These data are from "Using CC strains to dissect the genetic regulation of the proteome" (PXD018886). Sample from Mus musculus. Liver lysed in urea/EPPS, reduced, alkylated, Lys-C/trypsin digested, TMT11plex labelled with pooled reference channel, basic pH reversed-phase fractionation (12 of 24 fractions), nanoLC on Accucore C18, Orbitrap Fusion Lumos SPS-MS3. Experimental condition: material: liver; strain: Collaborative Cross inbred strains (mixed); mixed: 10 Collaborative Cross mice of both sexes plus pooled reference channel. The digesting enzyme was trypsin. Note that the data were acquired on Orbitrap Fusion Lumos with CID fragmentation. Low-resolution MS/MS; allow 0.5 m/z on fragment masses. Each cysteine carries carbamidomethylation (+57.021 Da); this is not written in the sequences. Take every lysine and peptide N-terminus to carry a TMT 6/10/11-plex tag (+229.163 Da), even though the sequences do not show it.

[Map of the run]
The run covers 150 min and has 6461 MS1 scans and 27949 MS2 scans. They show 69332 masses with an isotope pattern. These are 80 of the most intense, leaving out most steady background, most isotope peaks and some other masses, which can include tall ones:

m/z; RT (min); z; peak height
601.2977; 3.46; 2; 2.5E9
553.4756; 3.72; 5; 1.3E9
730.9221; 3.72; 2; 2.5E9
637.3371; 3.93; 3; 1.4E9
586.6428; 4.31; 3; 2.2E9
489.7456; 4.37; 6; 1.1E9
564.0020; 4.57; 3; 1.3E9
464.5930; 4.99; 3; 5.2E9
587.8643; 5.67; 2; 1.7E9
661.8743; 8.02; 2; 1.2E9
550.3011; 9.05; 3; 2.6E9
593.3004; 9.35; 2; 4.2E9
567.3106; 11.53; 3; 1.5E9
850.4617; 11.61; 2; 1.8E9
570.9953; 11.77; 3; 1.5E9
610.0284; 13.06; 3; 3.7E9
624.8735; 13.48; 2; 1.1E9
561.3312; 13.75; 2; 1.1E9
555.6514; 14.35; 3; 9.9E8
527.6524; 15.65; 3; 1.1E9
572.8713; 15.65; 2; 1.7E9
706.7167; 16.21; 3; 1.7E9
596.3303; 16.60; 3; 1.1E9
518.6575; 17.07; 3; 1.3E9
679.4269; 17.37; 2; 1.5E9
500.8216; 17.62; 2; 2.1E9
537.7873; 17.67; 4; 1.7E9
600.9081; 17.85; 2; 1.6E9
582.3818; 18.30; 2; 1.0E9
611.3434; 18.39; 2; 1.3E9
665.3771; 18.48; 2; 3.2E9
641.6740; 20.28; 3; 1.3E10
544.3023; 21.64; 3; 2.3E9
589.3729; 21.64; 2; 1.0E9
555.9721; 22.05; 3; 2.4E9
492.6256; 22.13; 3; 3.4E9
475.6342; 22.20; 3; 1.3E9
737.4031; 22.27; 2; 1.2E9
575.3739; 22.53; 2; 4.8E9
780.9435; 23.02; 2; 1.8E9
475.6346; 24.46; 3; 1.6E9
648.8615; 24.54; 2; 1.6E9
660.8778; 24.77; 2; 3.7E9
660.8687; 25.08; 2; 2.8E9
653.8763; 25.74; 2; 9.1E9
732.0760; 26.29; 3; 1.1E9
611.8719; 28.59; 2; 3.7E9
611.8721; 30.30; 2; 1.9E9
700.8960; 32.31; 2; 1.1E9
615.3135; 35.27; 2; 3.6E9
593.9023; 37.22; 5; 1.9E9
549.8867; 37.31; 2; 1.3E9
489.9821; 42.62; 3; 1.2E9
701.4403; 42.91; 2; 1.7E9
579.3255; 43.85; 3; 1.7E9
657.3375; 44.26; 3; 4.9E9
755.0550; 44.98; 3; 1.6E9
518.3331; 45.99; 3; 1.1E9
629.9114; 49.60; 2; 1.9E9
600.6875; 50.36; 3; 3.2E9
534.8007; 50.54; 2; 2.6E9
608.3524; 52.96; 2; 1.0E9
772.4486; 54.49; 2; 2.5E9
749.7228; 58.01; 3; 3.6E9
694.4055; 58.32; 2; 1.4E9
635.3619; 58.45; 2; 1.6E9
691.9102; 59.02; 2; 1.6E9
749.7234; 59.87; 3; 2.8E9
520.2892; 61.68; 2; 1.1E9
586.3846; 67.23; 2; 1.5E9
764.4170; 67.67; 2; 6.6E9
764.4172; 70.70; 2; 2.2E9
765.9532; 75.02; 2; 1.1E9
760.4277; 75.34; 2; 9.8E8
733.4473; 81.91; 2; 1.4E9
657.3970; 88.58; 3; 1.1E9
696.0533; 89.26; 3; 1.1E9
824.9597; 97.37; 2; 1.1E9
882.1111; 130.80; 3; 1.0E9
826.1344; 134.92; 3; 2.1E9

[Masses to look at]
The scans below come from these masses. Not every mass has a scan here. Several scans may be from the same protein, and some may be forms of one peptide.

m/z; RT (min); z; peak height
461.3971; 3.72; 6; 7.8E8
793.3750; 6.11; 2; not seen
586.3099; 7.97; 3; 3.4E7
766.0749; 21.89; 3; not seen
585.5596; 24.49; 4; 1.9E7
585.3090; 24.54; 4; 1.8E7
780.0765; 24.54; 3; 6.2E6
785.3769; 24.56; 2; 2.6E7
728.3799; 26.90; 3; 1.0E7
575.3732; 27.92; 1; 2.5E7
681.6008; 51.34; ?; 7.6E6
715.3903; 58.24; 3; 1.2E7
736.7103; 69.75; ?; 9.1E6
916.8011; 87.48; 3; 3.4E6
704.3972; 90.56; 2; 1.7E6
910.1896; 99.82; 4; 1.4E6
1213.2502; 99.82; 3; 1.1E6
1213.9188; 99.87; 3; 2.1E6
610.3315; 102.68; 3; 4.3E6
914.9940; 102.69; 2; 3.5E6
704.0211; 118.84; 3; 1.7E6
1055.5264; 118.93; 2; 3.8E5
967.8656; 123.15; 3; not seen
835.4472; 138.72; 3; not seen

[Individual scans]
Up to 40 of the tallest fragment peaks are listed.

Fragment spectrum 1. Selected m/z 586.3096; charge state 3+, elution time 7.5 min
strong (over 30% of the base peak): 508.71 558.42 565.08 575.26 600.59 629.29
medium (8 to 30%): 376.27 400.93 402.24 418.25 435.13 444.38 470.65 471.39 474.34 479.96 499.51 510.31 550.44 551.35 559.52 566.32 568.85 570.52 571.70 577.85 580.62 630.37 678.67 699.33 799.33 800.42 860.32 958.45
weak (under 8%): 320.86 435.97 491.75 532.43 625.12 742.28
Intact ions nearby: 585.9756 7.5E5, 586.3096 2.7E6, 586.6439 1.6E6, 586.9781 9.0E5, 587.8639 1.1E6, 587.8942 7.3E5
Annotation: 402.24 [y3], 558.42 [y5], 629.29 [y6], 742.28 [y7], 799.33 [y8], 625.12 [y12++], 320.86 [b4++], 444.38 [b6++], 958.45 [b7], 479.96 [b7++], 508.71 [b8++], 565.08 [b9++], 600.59 [b10++], 678.67 [b12++], 550.44 [y11-H2O++], 499.51 [b8-H2O++], 580.62 [precursor-H2O+++], 630.37 [y6 isotope]
Shortlist:
  AAHMCSAGLAGVINR (confidence 99%)
Source protein: Hexokinase-4 (Gck, P52792)

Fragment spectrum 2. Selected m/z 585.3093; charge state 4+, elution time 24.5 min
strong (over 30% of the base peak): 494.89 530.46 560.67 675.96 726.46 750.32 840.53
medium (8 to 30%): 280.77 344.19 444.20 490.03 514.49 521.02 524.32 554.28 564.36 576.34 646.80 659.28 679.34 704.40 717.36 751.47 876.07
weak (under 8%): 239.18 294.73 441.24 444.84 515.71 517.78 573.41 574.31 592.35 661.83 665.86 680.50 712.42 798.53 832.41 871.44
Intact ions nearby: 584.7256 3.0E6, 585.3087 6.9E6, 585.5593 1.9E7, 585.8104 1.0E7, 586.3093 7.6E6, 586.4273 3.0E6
Annotation: 564.36 [y4], 679.34 [y5], 750.32 [y6], 444.20 [y7++], 494.89 [y8++], 490.03 [y12+++], 840.53 [y14++], 560.67 [y14+++], 876.07 [y15++], 344.19 [b1], 441.24 [b2], 659.28 [b4], 871.44 [b6], 514.49 [b7++], 675.96 [b10++], 726.46 [b11++], 530.46 [b12+++], 646.80 [b15+++], 717.36 [b11-H2O++], 680.50 [y5 isotope], 751.47 [y6 isotope]
Shortlist:
  NPFAPDRPPETHADYLLR (confidence 99%)
Source protein: E3 ubiquitin-protein ligase XIAP (Xiap, Q60989)

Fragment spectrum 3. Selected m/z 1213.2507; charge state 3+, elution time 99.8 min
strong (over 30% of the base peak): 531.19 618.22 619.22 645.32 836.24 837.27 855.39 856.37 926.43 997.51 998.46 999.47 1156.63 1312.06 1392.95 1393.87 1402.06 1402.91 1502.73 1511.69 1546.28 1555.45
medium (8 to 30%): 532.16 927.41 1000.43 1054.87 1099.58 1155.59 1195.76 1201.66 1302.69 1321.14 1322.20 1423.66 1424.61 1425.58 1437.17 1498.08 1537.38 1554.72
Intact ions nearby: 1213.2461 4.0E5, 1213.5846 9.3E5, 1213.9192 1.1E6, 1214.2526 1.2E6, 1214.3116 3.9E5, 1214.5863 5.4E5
Annotation: 531.19 [y5], 618.22 [y6], 836.24 [y8], 999.47 [y9], 1321.14 [y25++], 645.32 [b4], 855.39 [b6], 926.43 [b7], 997.51 [b8], 1155.59 [b10], 1423.66 [b13], 1402.06 [b25++], 1554.72 [b28++], 532.16 [y5 isotope], 619.22 [y6 isotope], 837.27 [y8 isotope], 856.37 [b6 isotope], 927.41 [b7 isotope], 998.46 [b8 isotope], 1000.43 [y9 isotope], 1424.61 [b13 isotope]
Shortlist:
  VSQTPIAAGTGPNFSLSDLESSSYYSMSPGAMR (confidence 90%)
Source protein: Nuclear factor 1 A-type (Nfia, Q02780)

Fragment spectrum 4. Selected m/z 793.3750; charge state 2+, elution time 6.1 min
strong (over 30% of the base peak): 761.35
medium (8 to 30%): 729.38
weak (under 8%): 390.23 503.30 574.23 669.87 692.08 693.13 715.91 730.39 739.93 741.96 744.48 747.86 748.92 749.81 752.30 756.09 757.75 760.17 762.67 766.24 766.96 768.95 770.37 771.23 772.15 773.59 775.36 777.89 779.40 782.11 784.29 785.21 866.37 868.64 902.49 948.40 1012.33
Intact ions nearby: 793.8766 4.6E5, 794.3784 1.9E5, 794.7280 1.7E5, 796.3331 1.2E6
Annotation: 503.30 [b2], 574.23 [b3]
Shortlist:
  CLAPMM(+15.99)SEVM(+15.99)R (confidence 70%)
  CLAPM(+15.99)M(+15.99)SEVMR (confidence 10%)
  CLAPM(+15.99)MSEVM(+15.99)R (confidence 5%)
The peaks do not settle the modification site.
Source protein: Trifunctional enzyme subunit alpha, mitochondrial (Hadha, Q8BMS1)

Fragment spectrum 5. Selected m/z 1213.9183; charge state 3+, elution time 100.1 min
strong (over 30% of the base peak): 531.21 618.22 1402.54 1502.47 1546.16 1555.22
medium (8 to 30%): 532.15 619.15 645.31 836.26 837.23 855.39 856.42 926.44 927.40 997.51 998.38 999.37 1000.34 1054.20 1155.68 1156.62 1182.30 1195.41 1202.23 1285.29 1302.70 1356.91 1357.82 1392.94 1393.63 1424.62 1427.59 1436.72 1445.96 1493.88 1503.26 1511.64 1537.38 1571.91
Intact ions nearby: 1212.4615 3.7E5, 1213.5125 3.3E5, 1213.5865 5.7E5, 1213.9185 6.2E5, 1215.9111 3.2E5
Annotation: 531.21 [y5], 618.22 [y6], 836.26 [y8], 999.37 [y9], 1356.91 [y26++], 645.31 [b4], 855.39 [b6], 926.44 [b7], 997.51 [b8], 1155.68 [b10], 619.15 [y6 isotope], 998.38 [b8 isotope], 1000.34 [y9 isotope], 1156.62 [b10 isotope]
Shortlist:
  VSQTPIAAGTGPNFSLSDLESSSYYSMSPGAMR selected as M+2 (confidence 70%)
  VSQTPIAAGTGPN(+0.98)FSLSDLESSSYYSMSPGAMR selected as M+1 (confidence 15%)
Either deamidation, or the instrument picked a heavier isotope.
Source protein: Nuclear factor 1 A-type (Nfia, Q02780)

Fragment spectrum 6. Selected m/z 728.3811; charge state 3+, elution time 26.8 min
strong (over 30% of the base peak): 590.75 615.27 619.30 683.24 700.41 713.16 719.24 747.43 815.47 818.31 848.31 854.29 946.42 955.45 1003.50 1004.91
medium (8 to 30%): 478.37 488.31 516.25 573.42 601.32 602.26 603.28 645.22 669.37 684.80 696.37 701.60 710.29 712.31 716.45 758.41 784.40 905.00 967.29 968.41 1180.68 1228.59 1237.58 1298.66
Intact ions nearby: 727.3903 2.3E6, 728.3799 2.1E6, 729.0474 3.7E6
Annotation: 488.31 [y4], 747.43 [y6], 818.31 [y7], 955.45 [y8], 478.37 [y8++], 1180.68 [y10], 590.75 [y10++], 1237.58 [y11], 619.30 [y11++], 684.80 [y12++], 713.16 [y13++], 645.22 [b5], 758.41 [b6], 815.47 [b7], 946.42 [b8], 1003.50 [b9], 1228.59 [b11], 615.27 [b11++], 683.24 [b12++], 719.24 [b13++], 784.40 [b14++], 848.31 [b15++], 905.00 [b16++], 1004.91 [b18++], 710.29 [b13-NH3++ or b13-H2O++]
Shortlist:
  VASSALGMGPQHAMQIAER (confidence 99%)
Source protein: DNA topoisomerase 3-beta-1 (Top3b, Q9Z321)

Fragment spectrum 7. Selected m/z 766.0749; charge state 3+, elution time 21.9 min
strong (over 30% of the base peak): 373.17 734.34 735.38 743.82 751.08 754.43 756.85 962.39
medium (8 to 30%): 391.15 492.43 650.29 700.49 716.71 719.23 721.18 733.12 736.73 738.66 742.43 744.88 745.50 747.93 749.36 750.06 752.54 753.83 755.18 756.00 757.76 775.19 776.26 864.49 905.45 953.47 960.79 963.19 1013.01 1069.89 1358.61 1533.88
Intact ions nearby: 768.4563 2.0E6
Annotation: 373.17 [y3], 864.49 [y8], 775.19 [y15++], 960.79 [y19++], 650.29 [b4], 905.45 [b7], 716.71 [b12++], 1533.88 [b13], 962.39 [b17++], 1013.01 [b18++], 745.50 [y7-H2O], 953.47 [b17-H2O++]
Shortlist:
  FSVSPASPSSQQTPPPVTPR (confidence 90%)
Source protein: Dedicator of cytokinesis protein 1 (Dock1, Q8BUR4)

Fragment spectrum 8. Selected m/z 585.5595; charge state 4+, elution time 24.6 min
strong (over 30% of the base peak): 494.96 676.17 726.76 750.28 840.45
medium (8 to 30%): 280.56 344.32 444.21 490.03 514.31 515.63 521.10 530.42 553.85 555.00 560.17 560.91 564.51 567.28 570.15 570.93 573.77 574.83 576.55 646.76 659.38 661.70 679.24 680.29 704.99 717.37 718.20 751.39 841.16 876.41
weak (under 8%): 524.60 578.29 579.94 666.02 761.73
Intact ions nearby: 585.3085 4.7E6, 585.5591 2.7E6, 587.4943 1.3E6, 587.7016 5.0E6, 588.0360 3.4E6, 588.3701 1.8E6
Annotation: 564.51 [y4], 679.24 [y5], 750.28 [y6], 444.21 [y7++], 494.96 [y8++], 490.03 [y12+++], 840.45 [y14++], 560.91 [y14+++], 876.41 [y15++], 666.02 [y17+++], 344.32 [b1], 659.38 [b4], 514.31 [b7++], 676.17 [b10++], 726.76 [b11++], 530.42 [b12+++], 717.37 [b11-H2O++], 751.39 [y6 isotope]
Shortlist:
  NPFAPDRPPETHADYLLR selected as M+1 (confidence 99%)
Source protein: E3 ubiquitin-protein ligase XIAP (Xiap, Q60989)

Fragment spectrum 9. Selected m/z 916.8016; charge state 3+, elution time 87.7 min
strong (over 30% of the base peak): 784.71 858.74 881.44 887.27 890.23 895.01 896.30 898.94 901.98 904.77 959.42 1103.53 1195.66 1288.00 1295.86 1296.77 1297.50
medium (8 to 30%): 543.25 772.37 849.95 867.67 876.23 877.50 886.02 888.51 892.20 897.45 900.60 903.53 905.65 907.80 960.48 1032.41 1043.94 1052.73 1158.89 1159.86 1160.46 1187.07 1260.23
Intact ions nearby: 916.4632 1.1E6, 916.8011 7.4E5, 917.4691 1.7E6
Annotation: 959.42 [y8], 858.74 [y14++], 1052.73 [y17++], 1103.53 [y18++], 543.25 [b3], 772.37 [b5], 903.53 [b6], 1032.41 [b7], 1160.46 [b8], 895.01 [b13++], 1158.89 [b18++], 886.02 [b13-H2O++], 960.48 [y8 isotope]
Shortlist:
  EALTQMEQNIMNRPLSVMQER selected as M+1 (confidence 90%)
  EALTQMEQNIMN(+0.98)RPLSVMQER (confidence 5%)
Either deamidation, or the instrument picked a heavier isotope.
Source protein: Cytochrome P450 2J6 (Cyp2j6, O54750)

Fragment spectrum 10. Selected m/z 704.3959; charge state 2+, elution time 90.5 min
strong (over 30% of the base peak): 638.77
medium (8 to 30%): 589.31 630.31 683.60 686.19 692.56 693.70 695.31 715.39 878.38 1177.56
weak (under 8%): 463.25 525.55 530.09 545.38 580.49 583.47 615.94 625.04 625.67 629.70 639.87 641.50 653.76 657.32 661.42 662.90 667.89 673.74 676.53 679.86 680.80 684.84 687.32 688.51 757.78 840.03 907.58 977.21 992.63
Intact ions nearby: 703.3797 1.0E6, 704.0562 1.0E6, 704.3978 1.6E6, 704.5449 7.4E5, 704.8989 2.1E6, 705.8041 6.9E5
Annotation: 545.38 [b3], 715.39 [b5], 878.38 [b6], 992.63 [b7], 1177.56 [b9], 695.31 [precursor-H2O++]
Shortlist:
  ALMGLYNGQVL (confidence 99%)
Source protein: Trifunctional enzyme subunit alpha, mitochondrial (Hadha, Q8BMS1)

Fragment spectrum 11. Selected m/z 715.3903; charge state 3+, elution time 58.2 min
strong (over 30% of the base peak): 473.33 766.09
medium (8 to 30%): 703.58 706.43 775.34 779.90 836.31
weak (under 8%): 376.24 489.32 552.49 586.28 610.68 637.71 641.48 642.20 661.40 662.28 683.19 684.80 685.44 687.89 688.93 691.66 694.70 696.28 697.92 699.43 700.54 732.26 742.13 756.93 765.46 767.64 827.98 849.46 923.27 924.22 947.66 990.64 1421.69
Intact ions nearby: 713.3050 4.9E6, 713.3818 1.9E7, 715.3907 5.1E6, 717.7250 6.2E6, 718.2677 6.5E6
Annotation: 376.24 [y1], 473.33 [y2], 586.28 [y3], 685.44 [y10++], 775.34 [b5], 990.64 [b7], 552.49 [b8++], 637.71 [b10++], 1421.69 [b11], 779.90 [b12++], 836.31 [b13++], 706.43 [y4-NH3]
Shortlist:
  EVAMDTNLNGFHLPK (confidence 90%)
Source protein: Cytochrome P450 2J6 (Cyp2j6, O54750)

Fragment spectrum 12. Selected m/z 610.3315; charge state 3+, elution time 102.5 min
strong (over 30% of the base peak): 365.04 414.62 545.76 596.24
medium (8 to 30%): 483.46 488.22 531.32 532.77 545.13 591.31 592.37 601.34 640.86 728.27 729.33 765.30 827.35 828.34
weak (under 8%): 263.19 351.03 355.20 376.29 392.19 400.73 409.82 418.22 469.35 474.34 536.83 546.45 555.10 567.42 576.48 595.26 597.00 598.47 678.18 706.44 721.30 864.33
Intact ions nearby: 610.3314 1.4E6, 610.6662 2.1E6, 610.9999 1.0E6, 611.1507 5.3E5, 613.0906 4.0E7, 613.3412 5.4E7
Annotation: 418.22 [y3], 531.32 [y4], 678.18 [y5], 765.30 [y6], 864.33 [y7], 721.30 [b4], 483.46 [b6++], 532.77 [b7++], 576.48 [b8++], 706.44 [b10++], 828.34 [b12++], 545.76 [y9-H2O++], 474.34 [b6-H2O++], 567.42 [b8-H2O++], 640.86 [b9-H2O++]
Shortlist:
  TYINPFVSFIDQR (confidence 99%)
Source protein: SEC24 homolog B, COPII coat complex component (Sec24b, Q80ZX0)

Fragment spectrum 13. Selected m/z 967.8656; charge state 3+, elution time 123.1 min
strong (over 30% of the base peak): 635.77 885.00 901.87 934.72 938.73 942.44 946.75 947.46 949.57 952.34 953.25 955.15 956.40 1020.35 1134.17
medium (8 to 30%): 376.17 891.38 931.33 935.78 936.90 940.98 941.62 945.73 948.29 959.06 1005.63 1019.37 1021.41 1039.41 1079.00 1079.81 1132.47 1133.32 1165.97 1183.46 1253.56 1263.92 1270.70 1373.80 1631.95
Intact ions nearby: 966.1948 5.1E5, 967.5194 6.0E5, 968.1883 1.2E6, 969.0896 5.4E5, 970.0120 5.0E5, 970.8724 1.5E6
Annotation: 376.17 [y1], 891.38 [y5], 1019.37 [y6], 1132.47 [y7], 940.98 [b14++], 1133.32 [b17++], 959.06 [y13-H2O++], 947.46 [b7-H2O], 1253.56 [b19-H2O++], 948.29 [b7-H2O isotope]
Shortlist:
  TEAALSYYEFLIHIQQQVCK selected as M+2 (confidence 15%)
  NHMGPFM(+15.99)SILQEHIGVMKK selected as M+1 (confidence 10%)
  TEAALSYYEFLIHIQ(+0.98)QQVCK selected as M+1 (confidence 5%)
  none of these (confidence 70%)
Source protein: SEC24 homolog B, COPII coat complex component (Sec24b, Q80ZX0), if the peptide is right

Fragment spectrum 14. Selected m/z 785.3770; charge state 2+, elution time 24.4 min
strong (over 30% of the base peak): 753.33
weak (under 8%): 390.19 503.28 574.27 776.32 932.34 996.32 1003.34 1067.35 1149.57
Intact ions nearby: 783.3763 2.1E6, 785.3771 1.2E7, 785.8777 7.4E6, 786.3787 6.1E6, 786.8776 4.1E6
Annotation: 996.32 [y8], 390.19 [b1], 503.28 [b2], 574.27 [b3], 1149.57 [b8], 776.32 [precursor-H2O++]
Shortlist:
  CLAPMMSEVM(+15.99)R (confidence 70%)
  CLAPM(+15.99)MSEVMR (confidence 10%)
  CLAPMM(+15.99)SEVMR (confidence 10%)
The peaks do not settle the modification site.
Source protein: Trifunctional enzyme subunit alpha, mitochondrial (Hadha, Q8BMS1)

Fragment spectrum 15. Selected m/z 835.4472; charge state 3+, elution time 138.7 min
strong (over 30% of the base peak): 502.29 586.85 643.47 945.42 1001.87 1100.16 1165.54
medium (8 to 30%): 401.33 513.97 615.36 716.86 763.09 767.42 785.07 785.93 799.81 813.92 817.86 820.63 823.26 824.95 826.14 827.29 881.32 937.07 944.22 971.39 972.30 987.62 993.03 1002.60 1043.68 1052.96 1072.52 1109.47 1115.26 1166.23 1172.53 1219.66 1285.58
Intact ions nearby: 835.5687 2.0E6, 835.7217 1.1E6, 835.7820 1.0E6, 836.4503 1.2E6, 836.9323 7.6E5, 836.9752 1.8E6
Annotation: 401.33 [y3], 502.29 [y4], 615.36 [y5], 1072.52 [y9], 1219.66 [y10], 881.32 [b7], 1172.53 [b10], 586.85 [b10++], 1285.58 [b11], 643.47 [b11++], 716.86 [b12++], 767.42 [b13++], 824.95 [b14++], 945.42 [b16++], 1001.87 [b17++], 1052.96 [b18++], 1109.47 [b19++], 1165.54 [b20++], 993.03 [b17-H2O++], 1043.68 [b18-H2O++], 1100.16 [b19-H2O++]
Shortlist:
  SSAAM(+15.99)STYAGIFTDQLLTLLR (confidence 90%)
Source protein: Apolipoprotein C-II (Apoc2, Q05020)

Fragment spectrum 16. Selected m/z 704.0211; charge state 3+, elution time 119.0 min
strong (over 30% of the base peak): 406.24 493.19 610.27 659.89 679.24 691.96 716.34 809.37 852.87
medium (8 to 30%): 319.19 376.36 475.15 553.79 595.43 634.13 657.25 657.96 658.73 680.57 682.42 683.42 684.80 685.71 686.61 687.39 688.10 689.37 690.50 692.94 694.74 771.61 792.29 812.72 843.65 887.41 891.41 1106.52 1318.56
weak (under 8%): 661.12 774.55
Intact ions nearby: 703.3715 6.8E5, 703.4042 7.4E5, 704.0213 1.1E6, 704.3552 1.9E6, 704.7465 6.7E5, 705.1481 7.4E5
Annotation: 319.19 [y3], 406.24 [y4], 493.19 [y5], 679.24 [y6], 792.29 [y7], 891.41 [y8], 812.72 [y14++], 1106.52 [b7], 553.79 [b7++], 610.27 [b8++], 1318.56 [b9], 659.89 [b9++], 716.34 [b10++], 809.37 [b11++], 852.87 [b12++], 475.15 [y5-H2O], 774.55 [y7-H2O], 689.37 [y12-H2O++], 887.41 [b13-H2O++]
Shortlist:
  CPLDDFELVLWSSGSR (confidence 99%)
Source protein: DNA topoisomerase 3-beta-1 (Top3b, Q9Z321)

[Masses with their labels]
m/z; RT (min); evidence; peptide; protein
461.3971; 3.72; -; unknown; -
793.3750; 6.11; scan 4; CLAPMM(+15.99)SEVM(+15.99)R (site uncertain); Hadha
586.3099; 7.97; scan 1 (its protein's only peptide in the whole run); AAHMCSAGLAGVINR; Gck (rests on one peptide)
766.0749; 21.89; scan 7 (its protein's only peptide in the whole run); FSVSPASPSSQQTPPPVTPR; Dock1 (rests on one peptide)
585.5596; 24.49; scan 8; NPFAPDRPPETHADYLLR selected as M+1; Xiap
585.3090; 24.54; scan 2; NPFAPDRPPETHADYLLR; Xiap
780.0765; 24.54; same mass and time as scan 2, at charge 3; NPFAPDRPPETHADYLLR; Xiap
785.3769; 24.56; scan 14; CLAPMMSEVM(+15.99)R (site uncertain); Hadha
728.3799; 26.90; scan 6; VASSALGMGPQHAMQIAER; Top3b
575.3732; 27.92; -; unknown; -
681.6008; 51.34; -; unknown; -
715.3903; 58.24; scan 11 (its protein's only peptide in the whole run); EVAMDTNLNGFHLPK; Cyp2j6 (rests on one peptide)
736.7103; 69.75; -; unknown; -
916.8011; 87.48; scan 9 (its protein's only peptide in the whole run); EALTQMEQNIMNRPLSVMQER selected as M+1; Cyp2j6 (rests on one peptide)
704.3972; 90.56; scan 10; ALMGLYNGQVL; Hadha
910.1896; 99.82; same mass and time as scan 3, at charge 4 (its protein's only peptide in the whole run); VSQTPIAAGTGPNFSLSDLESSSYYSMSPGAMR; Nfia (rests on one peptide)
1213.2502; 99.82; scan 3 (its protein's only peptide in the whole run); VSQTPIAAGTGPNFSLSDLESSSYYSMSPGAMR; Nfia (rests on one peptide)
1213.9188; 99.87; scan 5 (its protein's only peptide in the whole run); VSQTPIAAGTGPNFSLSDLESSSYYSMSPGAMR selected as M+2 (uncertain); Nfia (rests on one peptide)
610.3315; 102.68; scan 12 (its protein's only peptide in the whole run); TYINPFVSFIDQR; Sec24b (rests on one peptide)
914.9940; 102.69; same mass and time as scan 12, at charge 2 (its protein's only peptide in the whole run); TYINPFVSFIDQR; Sec24b (rests on one peptide)
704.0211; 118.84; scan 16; CPLDDFELVLWSSGSR; Top3b
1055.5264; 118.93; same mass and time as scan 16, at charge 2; CPLDDFELVLWSSGSR; Top3b
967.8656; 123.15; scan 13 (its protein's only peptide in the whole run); TEAALSYYEFLIHIQQQVCK selected as M+2 (only a guess); Sec24b, if the peptide is right (rests on one peptide)
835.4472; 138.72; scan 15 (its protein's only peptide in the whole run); SSAAM(+15.99)STYAGIFTDQLLTLLR; Apoc2 (rests on one peptide)

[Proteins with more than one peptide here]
- Scans 4, 10 and 14: 2 peptides of Trifunctional enzyme subunit alpha, mitochondrial (Hadha, Q8BMS1). These scans cover residues 338-348 and 550-560 of its 763 residues.
- Scans 6 and 16: 2 peptides of DNA topoisomerase 3-beta-1 (Top3b, Q9Z321). These scans cover residues 309-327 and 666-681 of its 862 residues.
- Scans 9 and 11: 2 peptides of Cytochrome P450 2J6 (Cyp2j6, O54750). These scans cover residues 99-119 and 382-396 of its 501 residues.